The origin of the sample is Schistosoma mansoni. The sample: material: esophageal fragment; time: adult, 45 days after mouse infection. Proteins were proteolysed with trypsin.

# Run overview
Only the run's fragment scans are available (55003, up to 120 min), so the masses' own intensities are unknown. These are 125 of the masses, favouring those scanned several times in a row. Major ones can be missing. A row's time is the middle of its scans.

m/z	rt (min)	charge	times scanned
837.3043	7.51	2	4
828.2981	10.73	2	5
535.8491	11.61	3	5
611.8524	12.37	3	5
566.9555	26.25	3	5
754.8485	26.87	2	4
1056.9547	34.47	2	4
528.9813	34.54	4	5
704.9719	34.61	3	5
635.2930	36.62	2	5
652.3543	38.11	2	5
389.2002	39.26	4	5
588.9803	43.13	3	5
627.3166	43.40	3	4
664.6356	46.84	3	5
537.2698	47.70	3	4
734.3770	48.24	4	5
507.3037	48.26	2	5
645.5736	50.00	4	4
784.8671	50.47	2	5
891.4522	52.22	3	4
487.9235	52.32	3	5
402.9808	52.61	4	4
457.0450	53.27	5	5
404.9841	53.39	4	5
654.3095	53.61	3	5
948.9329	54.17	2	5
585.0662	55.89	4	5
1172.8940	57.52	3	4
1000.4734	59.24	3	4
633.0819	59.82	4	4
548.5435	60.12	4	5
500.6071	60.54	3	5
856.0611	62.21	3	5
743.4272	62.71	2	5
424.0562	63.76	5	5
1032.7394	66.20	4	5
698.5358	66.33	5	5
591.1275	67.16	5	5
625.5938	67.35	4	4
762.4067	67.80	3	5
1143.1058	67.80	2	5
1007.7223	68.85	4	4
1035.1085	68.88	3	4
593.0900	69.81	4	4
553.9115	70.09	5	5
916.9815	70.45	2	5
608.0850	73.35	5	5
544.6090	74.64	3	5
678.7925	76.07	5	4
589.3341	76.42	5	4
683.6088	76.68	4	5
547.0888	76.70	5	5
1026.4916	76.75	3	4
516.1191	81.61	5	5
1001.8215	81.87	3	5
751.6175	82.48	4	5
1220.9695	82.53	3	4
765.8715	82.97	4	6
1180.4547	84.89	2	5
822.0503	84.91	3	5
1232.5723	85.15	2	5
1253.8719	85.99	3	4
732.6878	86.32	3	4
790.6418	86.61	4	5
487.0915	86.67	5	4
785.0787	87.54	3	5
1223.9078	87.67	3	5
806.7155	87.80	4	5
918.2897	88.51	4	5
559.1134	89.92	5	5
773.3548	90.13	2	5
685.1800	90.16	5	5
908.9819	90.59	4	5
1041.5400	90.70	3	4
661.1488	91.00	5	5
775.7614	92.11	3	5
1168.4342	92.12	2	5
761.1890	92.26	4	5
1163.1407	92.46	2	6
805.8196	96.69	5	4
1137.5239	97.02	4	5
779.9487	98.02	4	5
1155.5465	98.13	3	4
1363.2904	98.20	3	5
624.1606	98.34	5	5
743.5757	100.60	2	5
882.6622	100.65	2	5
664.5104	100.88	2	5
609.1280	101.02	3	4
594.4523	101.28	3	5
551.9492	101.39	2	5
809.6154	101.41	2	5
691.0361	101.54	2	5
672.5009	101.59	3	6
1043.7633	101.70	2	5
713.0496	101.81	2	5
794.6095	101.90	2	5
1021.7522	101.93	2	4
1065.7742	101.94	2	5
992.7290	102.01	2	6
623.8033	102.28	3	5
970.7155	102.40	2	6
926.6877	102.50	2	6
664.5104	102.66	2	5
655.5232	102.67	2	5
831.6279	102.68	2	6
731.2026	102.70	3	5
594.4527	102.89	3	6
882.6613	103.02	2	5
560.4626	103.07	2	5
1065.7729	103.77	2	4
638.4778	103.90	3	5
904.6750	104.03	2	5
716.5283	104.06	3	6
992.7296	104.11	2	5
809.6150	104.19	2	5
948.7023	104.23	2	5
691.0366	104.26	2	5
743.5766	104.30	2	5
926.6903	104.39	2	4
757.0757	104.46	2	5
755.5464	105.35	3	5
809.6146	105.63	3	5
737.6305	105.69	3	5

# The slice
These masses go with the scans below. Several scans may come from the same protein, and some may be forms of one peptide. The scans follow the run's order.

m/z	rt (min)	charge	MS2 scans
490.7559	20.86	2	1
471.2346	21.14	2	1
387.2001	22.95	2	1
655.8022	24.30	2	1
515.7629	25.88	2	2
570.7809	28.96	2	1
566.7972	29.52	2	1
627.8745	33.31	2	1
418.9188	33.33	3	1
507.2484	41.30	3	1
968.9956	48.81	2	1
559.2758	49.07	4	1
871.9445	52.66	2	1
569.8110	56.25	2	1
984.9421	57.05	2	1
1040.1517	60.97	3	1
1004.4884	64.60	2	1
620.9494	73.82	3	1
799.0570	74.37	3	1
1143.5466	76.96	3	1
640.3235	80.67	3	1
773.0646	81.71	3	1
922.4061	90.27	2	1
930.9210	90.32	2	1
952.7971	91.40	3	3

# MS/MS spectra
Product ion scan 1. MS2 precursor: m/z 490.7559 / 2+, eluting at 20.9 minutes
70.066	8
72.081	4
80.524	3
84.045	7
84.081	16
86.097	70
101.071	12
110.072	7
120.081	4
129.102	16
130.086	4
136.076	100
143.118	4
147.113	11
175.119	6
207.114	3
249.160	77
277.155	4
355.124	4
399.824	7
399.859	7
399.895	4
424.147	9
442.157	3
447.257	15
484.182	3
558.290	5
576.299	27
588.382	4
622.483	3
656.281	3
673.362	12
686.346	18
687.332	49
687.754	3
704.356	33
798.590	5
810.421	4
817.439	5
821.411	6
Rank 1: YIQEGGSVK 99%
Protein: non-specific serine/threonine protein kinase (A0A5K4ELN3)
Assignments:
V immonium 72.081
E-H2O immonium 84.045
K-NH3 immonium 84.081
L/I immonium 86.097
Q immonium 101.071
y(1)-H2O 129.102
y(1)-NH3 130.086
Y immonium 136.076
y(1) 147.113
a(2) 249.160
b(2) 277.155
y(5) 447.257
y(6)-H2O 558.290
y(6) 576.299
y(7)-H2O 686.346
y(7)-NH3 687.332
y(7) 704.356
y(8) 817.439

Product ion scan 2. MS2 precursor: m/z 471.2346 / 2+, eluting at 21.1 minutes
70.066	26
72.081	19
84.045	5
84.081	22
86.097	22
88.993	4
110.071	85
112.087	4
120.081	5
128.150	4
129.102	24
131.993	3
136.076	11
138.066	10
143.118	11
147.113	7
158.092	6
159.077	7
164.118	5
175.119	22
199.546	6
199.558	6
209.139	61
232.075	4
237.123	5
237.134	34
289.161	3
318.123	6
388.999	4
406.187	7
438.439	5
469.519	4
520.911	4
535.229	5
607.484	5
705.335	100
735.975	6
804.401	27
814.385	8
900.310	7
Rank 1: HVGLEAC[Carbamidomethyl]R 99%
Protein: Vinculin (A0A5K4F2D8)
Assignments:
V immonium 72.081
E-H2O immonium 84.045
L/I immonium 86.097
H immonium 110.071
R-NH3 immonium 112.087
y(1)-NH3 158.092
y(1) 175.119
a(2) 209.139
internal-AC[Carbamidomethyl] 232.075
b(2) 237.134
y(2)-NH3 318.123
y(3) 406.187
y(4) 535.229
y(6) 705.335
y(7) 804.401

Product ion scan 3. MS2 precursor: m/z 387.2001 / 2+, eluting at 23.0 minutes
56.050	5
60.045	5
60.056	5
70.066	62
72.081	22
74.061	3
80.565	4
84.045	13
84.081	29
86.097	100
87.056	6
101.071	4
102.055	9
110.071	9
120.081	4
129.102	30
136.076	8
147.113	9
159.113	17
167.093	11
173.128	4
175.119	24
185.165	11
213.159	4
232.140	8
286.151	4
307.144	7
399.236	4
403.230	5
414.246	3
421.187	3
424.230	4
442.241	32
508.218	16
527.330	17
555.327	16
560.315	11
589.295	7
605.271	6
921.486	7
Rank 1: no confident match

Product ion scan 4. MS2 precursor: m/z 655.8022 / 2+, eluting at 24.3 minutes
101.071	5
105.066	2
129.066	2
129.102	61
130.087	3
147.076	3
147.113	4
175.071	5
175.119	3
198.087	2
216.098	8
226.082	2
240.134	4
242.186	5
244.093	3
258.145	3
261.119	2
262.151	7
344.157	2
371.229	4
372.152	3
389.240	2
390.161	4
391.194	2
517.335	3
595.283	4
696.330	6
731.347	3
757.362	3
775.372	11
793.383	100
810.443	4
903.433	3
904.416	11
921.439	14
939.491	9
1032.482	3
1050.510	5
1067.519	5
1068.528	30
Rank 1: SSSQQPTGFESR 99%
Protein: non-specific serine/threonine protein kinase (A0A5K4ELN3)
Assignments:
Q immonium 101.071
a(2) 147.076
b(2) 175.071
y(1) 175.119
internal-SQ-H2O 198.087
internal-SQ 216.098
b(3)-H2O 244.093
y(2) 262.151
internal-SQQ 344.157
b(4)-H2O 372.152
b(4) 390.161
y(3) 391.194
y(5) 595.283
y(6) 696.330
y(7)-H2O 775.372
y(7) 793.383
y(8)-H2O 903.433
y(8)-NH3 904.416
y(8) 921.439
y(9)-NH3 1032.482
Looks chimeric with: LKEEYEKLEK [z=2] - y(1) 147.113, b(2) 242.186, b(3) 371.229, y(3) 389.240, y(4) 517.335, y(8) 1067.519

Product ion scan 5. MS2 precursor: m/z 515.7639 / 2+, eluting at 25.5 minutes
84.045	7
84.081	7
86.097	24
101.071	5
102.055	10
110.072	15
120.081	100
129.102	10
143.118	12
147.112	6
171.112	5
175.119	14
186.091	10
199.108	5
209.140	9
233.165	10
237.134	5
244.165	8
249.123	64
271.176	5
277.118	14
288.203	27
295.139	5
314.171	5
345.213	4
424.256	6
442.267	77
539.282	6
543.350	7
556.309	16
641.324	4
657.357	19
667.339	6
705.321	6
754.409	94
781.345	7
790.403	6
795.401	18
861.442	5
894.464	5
Rank 1: FEPTNPPTK 99%
Protein: non-specific serine/threonine protein kinase (A0A5K4ELN3)
Assignments:
E-H2O immonium 84.045
K-NH3 immonium 84.081
E immonium 102.055
F immonium 120.081
y(1)-H2O 129.102
y(1) 147.112
internal-PT-CO 171.112
internal-PT 199.108
a(2) 249.123
b(2) 277.118
y(3) 345.213
y(4)-H2O 424.256
y(4) 442.267
y(5)-NH3 539.282
y(5) 556.309
y(6) 657.357
y(7) 754.409

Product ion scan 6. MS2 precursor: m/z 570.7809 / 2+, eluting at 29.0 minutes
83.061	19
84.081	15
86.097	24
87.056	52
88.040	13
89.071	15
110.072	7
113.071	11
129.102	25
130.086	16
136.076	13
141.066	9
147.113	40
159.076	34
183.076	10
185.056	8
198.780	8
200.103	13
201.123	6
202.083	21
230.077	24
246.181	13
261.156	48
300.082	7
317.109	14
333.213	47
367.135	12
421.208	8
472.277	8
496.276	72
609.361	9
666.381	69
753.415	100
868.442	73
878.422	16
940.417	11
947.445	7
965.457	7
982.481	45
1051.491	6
Rank 1: ASNDSGIYSVK 99%
Protein: non-specific serine/threonine protein kinase (A0A5K4ELN3)
Assignments:
K-NH3 immonium 84.081
L/I immonium 86.097
N immonium 87.056
D immonium 88.040
y(1)-H2O 129.102
y(1)-NH3 130.086
Y immonium 136.076
b(2)-H2O 141.066
y(1) 147.113
b(2) 159.076
internal-SN 202.083
internal-ND 230.077
y(2) 246.181
internal-SND 317.109
y(3) 333.213
internal-SGIY 421.208
y(4) 496.276
y(5) 609.361
y(6) 666.381
y(7) 753.415
y(8) 868.442
y(9)-NH3 965.457
y(9) 982.481

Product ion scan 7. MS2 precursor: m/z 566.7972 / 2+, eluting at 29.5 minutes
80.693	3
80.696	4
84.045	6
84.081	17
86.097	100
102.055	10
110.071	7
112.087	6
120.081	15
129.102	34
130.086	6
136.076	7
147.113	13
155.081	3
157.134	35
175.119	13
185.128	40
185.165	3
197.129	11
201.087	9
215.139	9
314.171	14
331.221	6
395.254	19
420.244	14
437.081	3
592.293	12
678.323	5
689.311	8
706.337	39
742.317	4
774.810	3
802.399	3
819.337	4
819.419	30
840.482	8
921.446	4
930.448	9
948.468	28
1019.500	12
Rank 1: LAELNGDSSVK 99%
Protein: Methionine aminopeptidase 2 (G4VD99)
Assignments:
E-H2O immonium 84.045
K-NH3 immonium 84.081
L/I immonium 86.097
E immonium 102.055
y(1)-H2O 129.102
y(1)-NH3 130.086
y(1) 147.113
a(2) 157.134
b(2) 185.128
internal-AE 201.087
b(3) 314.171
y(4) 420.244
y(6) 592.293
y(7)-NH3 689.311
y(7) 706.337
y(8)-NH3 802.399
y(8) 819.419
y(9)-H2O 930.448
y(9) 948.468
y(10) 1019.500

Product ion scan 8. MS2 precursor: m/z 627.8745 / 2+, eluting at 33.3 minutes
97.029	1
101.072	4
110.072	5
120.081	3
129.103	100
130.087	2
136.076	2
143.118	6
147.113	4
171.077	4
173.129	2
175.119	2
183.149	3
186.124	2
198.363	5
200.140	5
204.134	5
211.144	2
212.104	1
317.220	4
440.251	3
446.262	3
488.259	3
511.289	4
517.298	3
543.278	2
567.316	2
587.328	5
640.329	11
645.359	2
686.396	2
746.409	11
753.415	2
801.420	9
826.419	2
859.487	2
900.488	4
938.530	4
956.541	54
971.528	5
Rank 1: GLKPITQAELGK 99%
Protein: non-specific serine/threonine protein kinase (A0A5K4ELN3)
Assignments:
Q immonium 101.072
y(1)-H2O 129.103
y(1)-NH3 130.087
a(2) 143.118
y(1) 147.113
y(2)-H2O 186.124
y(2) 204.134
y(3) 317.220
internal-PITQ 440.251
y(4) 446.262
internal-PITQA 511.289
y(5) 517.298
internal-PITQAE 640.329
y(6) 645.359
y(7) 746.409
y(8) 859.487
b(9) 938.530
y(9) 956.541

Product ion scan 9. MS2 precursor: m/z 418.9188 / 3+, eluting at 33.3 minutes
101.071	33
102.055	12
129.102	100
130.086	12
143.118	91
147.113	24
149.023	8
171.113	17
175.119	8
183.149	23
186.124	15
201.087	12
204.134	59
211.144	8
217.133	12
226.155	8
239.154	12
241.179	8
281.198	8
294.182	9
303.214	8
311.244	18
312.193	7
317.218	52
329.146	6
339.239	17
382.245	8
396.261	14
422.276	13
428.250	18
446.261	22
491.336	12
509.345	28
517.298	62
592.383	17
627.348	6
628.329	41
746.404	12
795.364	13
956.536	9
The same neutral mass as scan 8, in a different charge state and at about the same time. Recurring here: scan 8's y(1), y(2), y(3), y(4), y(5), y(7) and y(9).
Rank 1: GLKPITQAELGK 99%
Protein: non-specific serine/threonine protein kinase (A0A5K4ELN3)
Assignments:
Q immonium 101.071
E immonium 102.055
y(1)-H2O 129.102
y(1)-NH3 130.086
a(2) 143.118
y(1) 147.113
b(2) 171.113
internal-PI-CO 183.149
y(2)-H2O 186.124
internal-AE 201.087
y(2) 204.134
internal-PI 211.144
internal-KP 226.155
b(3)-H2O 281.198
internal-PIT-H2O 294.182
internal-PIT 312.193
y(3) 317.218
internal-QAE 329.146
internal-LKP 339.239
b(4) 396.261
y(4)-H2O 428.250
y(4) 446.261
b(5)-H2O 491.336
b(5) 509.345
y(5) 517.298
b(6)-H2O 592.383
y(6)-H2O 627.348
y(6)-NH3 628.329
y(7) 746.404
y(9) 956.536

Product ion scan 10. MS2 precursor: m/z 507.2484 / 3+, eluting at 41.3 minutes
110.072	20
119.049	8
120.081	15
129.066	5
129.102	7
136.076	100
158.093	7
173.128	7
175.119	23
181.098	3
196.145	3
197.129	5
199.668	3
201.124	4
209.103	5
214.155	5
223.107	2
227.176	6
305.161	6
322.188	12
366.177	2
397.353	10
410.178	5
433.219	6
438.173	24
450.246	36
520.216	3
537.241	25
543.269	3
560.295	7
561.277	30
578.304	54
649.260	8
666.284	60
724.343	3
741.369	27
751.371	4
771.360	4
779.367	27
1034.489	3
Rank 1: DNAHVEIYQQFR 99%
Protein: Methionine aminopeptidase 2 (G4VD99)
Assignments:
H immonium 110.072
F immonium 120.081
Y immonium 136.076
y(1)-NH3 158.093
y(1) 175.119
internal-AH 209.103
y(2)-NH3 305.161
y(2) 322.188
internal-HVE 366.177
a(4) 410.178
y(3)-NH3 433.219
b(4) 438.173
y(3) 450.246
b(5)-NH3 520.216
b(5) 537.241
y(4)-H2O 560.295
y(4)-NH3 561.277
y(4) 578.304
b(6)-NH3 649.260
b(6) 666.284
y(5)-NH3 724.343
y(5) 741.369
a(7) 751.371
b(7) 779.367

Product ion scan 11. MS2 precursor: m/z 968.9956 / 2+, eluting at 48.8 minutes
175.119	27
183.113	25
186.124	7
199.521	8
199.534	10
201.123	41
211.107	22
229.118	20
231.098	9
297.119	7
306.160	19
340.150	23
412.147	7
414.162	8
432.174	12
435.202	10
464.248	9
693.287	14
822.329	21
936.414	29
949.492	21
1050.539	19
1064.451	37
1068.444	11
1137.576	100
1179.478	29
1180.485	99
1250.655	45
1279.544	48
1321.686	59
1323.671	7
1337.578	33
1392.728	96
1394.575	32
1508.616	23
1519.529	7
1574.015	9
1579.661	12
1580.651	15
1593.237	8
Rank 1: TENSIAAISTTGVVESTTR 99%
Protein: Vinculin (A0A5K4F2D8)
Assignments:
y(1) 175.119
b(2) 231.098
b(4)-H2O 414.162
b(4) 432.174
y(4) 464.248
y(9) 949.492
y(10) 1050.539
y(11) 1137.576
y(12) 1250.655
y(13) 1321.686
y(14) 1392.728
Looks chimeric with: EVEANDVDEIEEEEMR [z=2] - b(2) 229.118, y(2) 306.160, y(3) 435.202, y(5) 693.287, y(6) 822.329, y(8) 1064.451, y(9) 1179.478

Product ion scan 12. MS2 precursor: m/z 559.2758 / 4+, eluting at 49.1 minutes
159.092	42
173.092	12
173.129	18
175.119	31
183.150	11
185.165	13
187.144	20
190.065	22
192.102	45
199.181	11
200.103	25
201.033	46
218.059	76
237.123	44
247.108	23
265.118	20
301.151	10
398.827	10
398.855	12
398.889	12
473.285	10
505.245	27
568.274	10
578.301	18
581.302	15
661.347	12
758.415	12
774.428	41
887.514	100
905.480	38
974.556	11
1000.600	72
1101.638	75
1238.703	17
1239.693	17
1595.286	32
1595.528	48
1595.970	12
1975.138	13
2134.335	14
Rank 1: GC[Carbamidomethyl]YTAQWEHTILLRPTC[Carbamidomethyl]K 90%
Protein: Methionine aminopeptidase 2 (G4VD99)
Assignments:
W immonium 159.092
internal-TA 173.092
a(2) 190.065
internal-AQ 200.103
b(2) 218.059
internal-YT-CO 237.123
internal-YT-H2O 247.108
internal-YT 265.118
internal-TAQ 301.151
y(4) 505.245
y(5) 661.347
y(6) 774.428
y(7) 887.514
y(8) 1000.600
y(9) 1101.638
y(10) 1238.703

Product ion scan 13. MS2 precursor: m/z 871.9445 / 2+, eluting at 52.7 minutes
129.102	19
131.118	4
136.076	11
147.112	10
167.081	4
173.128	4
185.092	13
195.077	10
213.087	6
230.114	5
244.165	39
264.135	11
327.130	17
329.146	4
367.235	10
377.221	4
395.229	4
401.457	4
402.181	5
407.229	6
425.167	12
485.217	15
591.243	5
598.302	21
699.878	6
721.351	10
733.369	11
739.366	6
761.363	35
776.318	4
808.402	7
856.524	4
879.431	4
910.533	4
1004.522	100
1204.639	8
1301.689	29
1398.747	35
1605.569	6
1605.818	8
Rank 1: QTDPPSIPVC[Carbamidomethyl]QLYPK 99%
Protein: Methionine aminopeptidase 2 (G4VD99)
Assignments:
y(1)-H2O 129.102
Y immonium 136.076
y(1) 147.112
internal-PS-H2O 167.081
internal-PS 185.092
b(2)-NH3 213.087
b(2) 230.114
y(2) 244.165
b(3)-H2O 327.130
internal-PPSI 395.229
internal-C[Carbamidomethyl]QL 402.181
y(3) 407.229
b(4)-NH3 425.167
internal-PVC[Carbamidomethyl]Q 485.217
internal-PVC[Carbamidomethyl]QL 598.302
y(12)^2 699.878
b(7)-H2O 721.351
b(7) 739.366
internal-PVC[Carbamidomethyl]QLY 761.363
y(6) 808.402
y(8) 1004.522
y(10) 1204.639
y(11) 1301.689
y(12) 1398.747

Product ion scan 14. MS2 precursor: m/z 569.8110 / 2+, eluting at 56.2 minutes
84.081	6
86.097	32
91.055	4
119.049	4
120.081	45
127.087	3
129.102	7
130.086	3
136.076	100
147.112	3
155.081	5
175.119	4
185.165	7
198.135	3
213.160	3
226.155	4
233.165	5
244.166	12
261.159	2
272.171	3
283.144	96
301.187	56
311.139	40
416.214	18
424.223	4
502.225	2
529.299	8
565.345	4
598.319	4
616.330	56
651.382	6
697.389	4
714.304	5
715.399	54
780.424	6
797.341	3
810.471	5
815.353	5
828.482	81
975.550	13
Rank 1: YFLVSIDGPK 99%
Protein: E2 ubiquitin-conjugating enzyme (Q2MK73)
Assignments:
K-NH3 immonium 84.081
L/I immonium 86.097
F immonium 120.081
internal-GP-CO 127.087
y(1)-H2O 129.102
y(1)-NH3 130.086
Y immonium 136.076
y(1) 147.112
internal-GP 155.081
internal-LV-CO 185.165
internal-LV 213.160
y(2)-H2O 226.155
internal-FL-CO 233.165
y(2) 244.166
internal-FL 261.159
a(2) 283.144
y(3) 301.187
b(2) 311.139
y(4) 416.214
b(3) 424.223
y(5) 529.299
y(6)-H2O 598.319
y(6) 616.330
y(7)-H2O 697.389
y(7) 715.399
y(8)-H2O 810.471
y(8) 828.482
y(9) 975.550

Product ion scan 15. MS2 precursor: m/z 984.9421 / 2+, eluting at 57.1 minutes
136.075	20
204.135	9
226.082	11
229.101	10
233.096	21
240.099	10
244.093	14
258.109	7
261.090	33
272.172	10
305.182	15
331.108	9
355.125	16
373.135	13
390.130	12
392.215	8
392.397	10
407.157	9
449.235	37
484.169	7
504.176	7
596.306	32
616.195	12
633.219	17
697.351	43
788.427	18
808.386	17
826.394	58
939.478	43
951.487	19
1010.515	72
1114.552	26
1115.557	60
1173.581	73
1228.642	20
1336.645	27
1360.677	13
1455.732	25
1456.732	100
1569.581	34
Rank 1: MEENEYYAIETFGSTGK 90%
Protein: Methionine aminopeptidase 2 (G4VD99)
Assignments:
Y immonium 136.075
y(2) 204.135
internal-EN-H2O 226.082
a(2) 233.096
internal-EN 244.093
b(2) 261.090
y(3) 305.182
internal-EEN-H2O 355.125
internal-EEN 373.135
b(3) 390.130
y(4) 392.215
internal-NEY 407.157
y(5) 449.235
b(4) 504.176
y(6) 596.306
b(5)-NH3 616.195
b(5) 633.219
y(7) 697.351
y(8)-H2O 808.386
y(8) 826.394
y(9) 939.478
y(10) 1010.515
y(11) 1173.581
y(12) 1336.645

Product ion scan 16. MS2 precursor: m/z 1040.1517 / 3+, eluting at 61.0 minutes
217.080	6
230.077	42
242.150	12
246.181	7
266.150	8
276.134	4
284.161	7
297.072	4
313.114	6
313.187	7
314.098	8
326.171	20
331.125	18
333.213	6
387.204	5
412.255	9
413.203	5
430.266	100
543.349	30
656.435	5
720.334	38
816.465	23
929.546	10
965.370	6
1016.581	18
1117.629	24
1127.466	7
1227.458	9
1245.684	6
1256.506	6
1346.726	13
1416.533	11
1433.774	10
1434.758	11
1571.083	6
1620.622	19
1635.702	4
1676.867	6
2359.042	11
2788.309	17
Rank 1: NDTPLDSNYC[Carbamidomethyl]DFDKSTQTSIC[Carbamidomethyl]ILPSVK 99%
Protein: non-specific serine/threonine protein kinase (A0A5K4ELN3)
Assignments:
internal-DT 217.080
b(2) 230.077
y(2) 246.181
internal-PSV-H2O 266.150
internal-PSV 284.161
b(3)-H2O 313.114
b(3)-NH3 314.098
internal-PLD 326.171
b(3) 331.125
y(3) 333.213
internal-IC[Carbamidomethyl]I 387.204
y(4)-H2O 412.255
internal-PLDS 413.203
y(4) 430.266
y(5) 543.349
y(6) 656.435
y(7) 816.465
y(8) 929.546
y(9) 1016.581
y(10) 1117.629
y(11) 1245.684
y(12) 1346.726
y(13) 1433.774
y(24) 2788.309

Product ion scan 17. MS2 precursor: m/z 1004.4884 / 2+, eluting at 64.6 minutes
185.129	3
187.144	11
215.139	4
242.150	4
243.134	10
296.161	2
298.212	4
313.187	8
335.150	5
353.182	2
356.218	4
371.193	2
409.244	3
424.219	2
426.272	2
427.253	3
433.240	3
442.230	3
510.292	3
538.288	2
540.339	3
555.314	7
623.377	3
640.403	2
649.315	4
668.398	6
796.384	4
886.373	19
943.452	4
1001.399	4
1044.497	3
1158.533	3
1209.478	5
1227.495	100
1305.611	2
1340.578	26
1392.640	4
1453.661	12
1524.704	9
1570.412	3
Rank 1: LELQALLPEDTGTYEC[Carbamidomethyl]R 99%
Protein: non-specific serine/threonine protein kinase (A0A5K4ELN3)
Assignments:
internal-AL 185.129
a(2) 215.139
internal-LQ 242.150
b(2) 243.134
internal-ALL 298.212
internal-LQA 313.187
y(2) 335.150
internal-ELQ-H2O 353.182
b(3) 356.218
internal-ELQ 371.193
internal-LQAL 426.272
internal-ELQA 442.230
b(5)-NH3 538.288
b(5) 555.314
a(6) 640.403
b(6) 668.398
y(7) 886.373
y(8) 1001.399
y(10)-H2O 1209.478
y(10) 1227.495
y(11) 1340.578
y(12) 1453.661
y(13) 1524.704

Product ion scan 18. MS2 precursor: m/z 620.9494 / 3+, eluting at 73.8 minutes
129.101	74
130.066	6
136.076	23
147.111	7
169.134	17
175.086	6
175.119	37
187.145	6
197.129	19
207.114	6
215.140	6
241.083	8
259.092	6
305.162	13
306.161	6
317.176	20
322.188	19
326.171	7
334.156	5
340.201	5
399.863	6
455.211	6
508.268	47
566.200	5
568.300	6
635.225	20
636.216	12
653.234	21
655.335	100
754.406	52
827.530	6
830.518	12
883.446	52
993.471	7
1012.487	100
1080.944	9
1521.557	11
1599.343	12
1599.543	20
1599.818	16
Rank 1: C[Carbamidomethyl]SFGNSPVEEVFWFR 99%
Protein: non-specific serine/threonine protein kinase (A0A5K4ELN3)
Assignments:
internal-PV-CO 169.134
y(1) 175.119
internal-PV 197.129
internal-EE-H2O 241.083
internal-EE 259.092
y(2)-NH3 305.162
internal-FW-CO 306.161
y(2) 322.188
internal-PVE 326.171
internal-FW 334.156
internal-PVEE 455.211
y(3) 508.268
b(5) 566.200
b(6)-H2O 635.225
b(6)-NH3 636.216
b(6) 653.234
y(4) 655.335
y(5) 754.406
y(6) 883.446
y(7) 1012.487

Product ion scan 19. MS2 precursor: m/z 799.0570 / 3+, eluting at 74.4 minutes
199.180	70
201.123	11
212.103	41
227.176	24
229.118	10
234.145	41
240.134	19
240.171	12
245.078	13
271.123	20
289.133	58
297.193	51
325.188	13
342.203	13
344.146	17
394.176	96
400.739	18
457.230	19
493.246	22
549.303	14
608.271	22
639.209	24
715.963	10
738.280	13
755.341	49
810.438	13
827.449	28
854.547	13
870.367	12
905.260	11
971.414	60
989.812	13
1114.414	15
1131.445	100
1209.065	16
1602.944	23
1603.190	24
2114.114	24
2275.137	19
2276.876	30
Rank 1: ILDEVGSLIGPGIC[Carbamidomethyl]TDFDVC[Carbamidomethyl]KS 99%
Protein: Saposin containing protein (G4VBU4)
Assignments:
a(2) 199.180
internal-SL 201.123
internal-GPG 212.103
b(2) 227.176
internal-LD 229.118
y(2) 234.145
internal-DE 245.078
internal-C[Carbamidomethyl]K 289.133
internal-IGPG 325.188
b(3) 342.203
internal-DEV 344.146
y(3) 394.176
internal-LDEV 457.230
y(4) 493.246
y(5) 608.271
y(6) 755.341
b(8) 827.449
y(7) 870.367
y(8) 971.414
y(9)-NH3 1114.414
y(9) 1131.445

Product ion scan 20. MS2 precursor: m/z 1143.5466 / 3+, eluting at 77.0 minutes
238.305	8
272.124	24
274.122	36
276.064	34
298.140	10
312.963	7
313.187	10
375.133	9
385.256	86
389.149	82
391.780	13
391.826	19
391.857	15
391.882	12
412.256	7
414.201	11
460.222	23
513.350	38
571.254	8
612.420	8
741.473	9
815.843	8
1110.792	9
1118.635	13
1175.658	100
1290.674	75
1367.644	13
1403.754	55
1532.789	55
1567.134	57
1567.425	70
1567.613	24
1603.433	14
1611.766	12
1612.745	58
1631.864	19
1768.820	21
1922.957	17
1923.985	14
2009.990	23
Rank 1: LC[Carbamidomethyl]DVGAAIQETMESYEVELDGNTYQVKPIR 90%
Protein: Methionine aminopeptidase 2 (G4VD99)
Assignments:
internal-DVG 272.124
b(2) 274.122
internal-C[Carbamidomethyl]D 276.064
internal-AIQ 313.187
internal-C[Carbamidomethyl]DV 375.133
y(3) 385.256
b(3) 389.149
y(4) 513.350
y(5) 612.420
y(9) 1118.635
y(10) 1175.658
y(11) 1290.674
y(12) 1403.754
y(13) 1532.789
y(14) 1631.864
y(16) 1923.985

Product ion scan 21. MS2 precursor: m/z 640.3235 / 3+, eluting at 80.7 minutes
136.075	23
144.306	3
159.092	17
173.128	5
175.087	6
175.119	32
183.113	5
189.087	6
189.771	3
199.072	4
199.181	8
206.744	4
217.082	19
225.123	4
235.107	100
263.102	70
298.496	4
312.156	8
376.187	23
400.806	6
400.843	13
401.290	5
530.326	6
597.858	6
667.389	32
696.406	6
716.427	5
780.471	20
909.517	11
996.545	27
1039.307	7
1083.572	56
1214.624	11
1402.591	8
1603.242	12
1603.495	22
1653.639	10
Rank 1: DFLLSEMSSEIHEIIR 99%
Protein: Vinculin (A0A5K4F2D8)
Assignments:
y(1) 175.119
internal-SE-CO 189.087
internal-SE-H2O 199.072
internal-SE 217.082
a(2) 235.107
b(2) 263.102
b(3) 376.187
y(3) 401.290
y(4) 530.326
y(5) 667.389
y(6) 780.471
y(7) 909.517
y(8) 996.545
y(9) 1083.572
y(10) 1214.624

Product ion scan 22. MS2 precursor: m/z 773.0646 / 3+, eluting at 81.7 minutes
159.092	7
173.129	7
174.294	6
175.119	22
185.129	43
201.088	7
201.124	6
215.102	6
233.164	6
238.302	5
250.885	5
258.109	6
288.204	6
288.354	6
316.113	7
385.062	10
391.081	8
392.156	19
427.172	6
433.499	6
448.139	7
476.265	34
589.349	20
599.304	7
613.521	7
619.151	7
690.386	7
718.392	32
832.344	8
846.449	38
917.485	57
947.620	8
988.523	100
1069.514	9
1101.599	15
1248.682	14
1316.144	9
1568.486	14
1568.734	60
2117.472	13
Rank 1: ALVDEAVDANAFIAAQEIGMLR 99%
Protein: Vinculin (A0A5K4F2D8)
Assignments:
y(1) 175.119
b(2) 185.129
internal-EA 201.088
internal-VD 215.102
internal-QE 258.109
y(2) 288.204
internal-DEA 316.113
y(4) 476.265
y(5) 589.349
b(6) 599.304
y(6) 718.392
y(7) 846.449
y(8) 917.485
y(9) 988.523
b(11) 1069.514
y(10) 1101.599
y(11) 1248.682

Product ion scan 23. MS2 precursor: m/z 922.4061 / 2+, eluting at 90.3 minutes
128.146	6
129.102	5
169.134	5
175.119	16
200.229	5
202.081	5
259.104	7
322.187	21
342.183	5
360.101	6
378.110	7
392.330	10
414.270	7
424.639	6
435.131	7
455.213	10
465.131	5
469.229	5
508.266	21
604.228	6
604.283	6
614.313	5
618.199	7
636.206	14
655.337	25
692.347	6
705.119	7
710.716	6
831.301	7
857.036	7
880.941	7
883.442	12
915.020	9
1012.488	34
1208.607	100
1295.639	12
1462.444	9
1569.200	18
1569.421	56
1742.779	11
Against scan 18, the neutral mass is about 17.03 Da lighter. The peaks in common include that scan's y(1), y(2), y(3), y(4), y(6) and y(7). Shifted by that mass: scan 18's b(6) to 636.206.
Rank 1: C[Pyro-carbamidomethyl]SFGNSPVEEVFWFR 70%; else none of these 30%
Protein: non-specific serine/threonine protein kinase (A0A5K4ELN3), if the peptide is right
Assignments:
y(1) 175.119
internal-NS 202.081
internal-GNS 259.104
y(2) 322.187
b(3)-H2O 360.101
b(3) 378.110
b(4) 435.131
internal-PVEE 455.213
y(3) 508.266
b(6)-H2O 618.199
b(6) 636.206
y(4) 655.337
y(6) 883.442
y(7) 1012.488
y(9) 1208.607
y(10) 1295.639

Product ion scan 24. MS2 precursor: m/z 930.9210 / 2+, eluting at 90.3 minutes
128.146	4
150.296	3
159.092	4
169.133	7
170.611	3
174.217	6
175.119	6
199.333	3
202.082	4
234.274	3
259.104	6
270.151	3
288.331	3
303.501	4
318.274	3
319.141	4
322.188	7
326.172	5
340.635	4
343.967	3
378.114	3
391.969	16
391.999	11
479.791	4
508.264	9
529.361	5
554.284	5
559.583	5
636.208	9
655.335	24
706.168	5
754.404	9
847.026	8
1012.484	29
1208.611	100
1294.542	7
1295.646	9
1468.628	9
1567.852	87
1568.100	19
Same neutral mass as scan 18, at another charge, but 16 min later. Shared peaks include scan 18's y(1), y(2), y(3), y(4), y(5) and y(7).
Rank 1: C[Carbamidomethyl]SFGNSPVEEVFWFR 99%
Protein: non-specific serine/threonine protein kinase (A0A5K4ELN3)
Assignments:
W immonium 159.092
y(1) 175.119
internal-NS 202.082
internal-GNS 259.104
internal-FGN 319.141
y(2) 322.188
internal-PVE 326.172
y(3) 508.264
internal-PVEEV 554.284
b(6)-NH3 636.208
y(4) 655.335
y(5) 754.404
y(7) 1012.484
y(9) 1208.611
y(10) 1295.646

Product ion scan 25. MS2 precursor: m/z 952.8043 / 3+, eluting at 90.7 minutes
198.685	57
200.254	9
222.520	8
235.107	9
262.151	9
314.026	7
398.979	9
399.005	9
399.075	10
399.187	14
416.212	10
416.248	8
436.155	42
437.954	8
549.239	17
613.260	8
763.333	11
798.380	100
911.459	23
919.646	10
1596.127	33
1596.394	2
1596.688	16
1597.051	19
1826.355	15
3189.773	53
Rank 1: [Acetyl]-MDFILKPVISC[Carbamidomethyl]AGDENLLPYFESR 60%; else none of these 40%
Protein: Trafficking protein particle complex subunit 10 (A0A5K4FB76), if the peptide is right
Assignments:
y(2) 262.151
b(3) 436.155
b(4) 549.239
y(6) 798.380
y(7) 911.459

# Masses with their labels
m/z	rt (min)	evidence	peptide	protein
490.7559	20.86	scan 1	YIQEGGSVK	non-specific serine/threonine protein kinase (A0A5K4ELN3)
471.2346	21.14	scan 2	HVGLEAC[Carbamidomethyl]R	Vinculin (A0A5K4F2D8)
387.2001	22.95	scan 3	unassigned	-
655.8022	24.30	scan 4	SSSQQPTGFESR	non-specific serine/threonine protein kinase (A0A5K4ELN3)
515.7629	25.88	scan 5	FEPTNPPTK	non-specific serine/threonine protein kinase (A0A5K4ELN3)
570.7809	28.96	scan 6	ASNDSGIYSVK	non-specific serine/threonine protein kinase (A0A5K4ELN3)
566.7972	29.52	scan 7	LAELNGDSSVK	Methionine aminopeptidase 2 (G4VD99)
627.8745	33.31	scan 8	GLKPITQAELGK	non-specific serine/threonine protein kinase (A0A5K4ELN3)
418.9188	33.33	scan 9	GLKPITQAELGK	non-specific serine/threonine protein kinase (A0A5K4ELN3)
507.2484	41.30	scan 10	DNAHVEIYQQFR	Methionine aminopeptidase 2 (G4VD99)
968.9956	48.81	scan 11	TENSIAAISTTGVVESTTR	Vinculin (A0A5K4F2D8)
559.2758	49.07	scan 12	GC[Carbamidomethyl]YTAQWEHTILLRPTC[Carbamidomethyl]K	Methionine aminopeptidase 2 (G4VD99)
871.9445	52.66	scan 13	QTDPPSIPVC[Carbamidomethyl]QLYPK	Methionine aminopeptidase 2 (G4VD99)
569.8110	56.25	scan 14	YFLVSIDGPK	E2 ubiquitin-conjugating enzyme (Q2MK73)
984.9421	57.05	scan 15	MEENEYYAIETFGSTGK	Methionine aminopeptidase 2 (G4VD99)
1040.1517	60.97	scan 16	NDTPLDSNYC[Carbamidomethyl]DFDKSTQTSIC[Carbamidomethyl]ILPSVK	non-specific serine/threonine protein kinase (A0A5K4ELN3)
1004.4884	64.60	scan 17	LELQALLPEDTGTYEC[Carbamidomethyl]R	non-specific serine/threonine protein kinase (A0A5K4ELN3)
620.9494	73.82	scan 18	C[Carbamidomethyl]SFGNSPVEEVFWFR	non-specific serine/threonine protein kinase (A0A5K4ELN3)
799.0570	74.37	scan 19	ILDEVGSLIGPGIC[Carbamidomethyl]TDFDVC[Carbamidomethyl]KS	Saposin containing protein (G4VBU4)
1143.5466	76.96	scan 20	LC[Carbamidomethyl]DVGAAIQETMESYEVELDGNTYQVKPIR	Methionine aminopeptidase 2 (G4VD99)
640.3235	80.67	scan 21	DFLLSEMSSEIHEIIR	Vinculin (A0A5K4F2D8)
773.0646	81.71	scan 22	ALVDEAVDANAFIAAQEIGMLR	Vinculin (A0A5K4F2D8)
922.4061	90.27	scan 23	C[Pyro-carbamidomethyl]SFGNSPVEEVFWFR (uncertain)	non-specific serine/threonine protein kinase (A0A5K4ELN3), if the peptide is right
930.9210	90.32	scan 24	C[Carbamidomethyl]SFGNSPVEEVFWFR	non-specific serine/threonine protein kinase (A0A5K4ELN3)
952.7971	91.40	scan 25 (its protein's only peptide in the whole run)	[Acetyl]-MDFILKPVISC[Carbamidomethyl]AGDENLLPYFESR (uncertain)	Trafficking protein particle complex subunit 10 (A0A5K4FB76), if the peptide is right (rests on one peptide)

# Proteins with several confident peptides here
- Scans 1, 4, 5, 6, 8, 9, 16, 17, 18 and 24: 8 peptides of non-specific serine/threonine protein kinase (A0A5K4ELN3). These scans cover residues 5881-5889, 5981-5992, 6060-6071, 6079-6087, 6246-6262 and 6309-6361 of its 6393 residues. Scan 23 may belong here too.
- Scans 2, 11, 21 and 22: 4 peptides of Vinculin (A0A5K4F2D8). These scans cover residues 104-119, 293-300, 521-542 and 547-565 of its 1121 residues.
- Scans 7, 10, 12, 13, 15 and 20: 6 peptides of Methionine aminopeptidase 2 (G4VD99). These scans cover residues 25-35, 97-111, 144-155, 282-311, 340-356 and 437-454 of its 463 residues.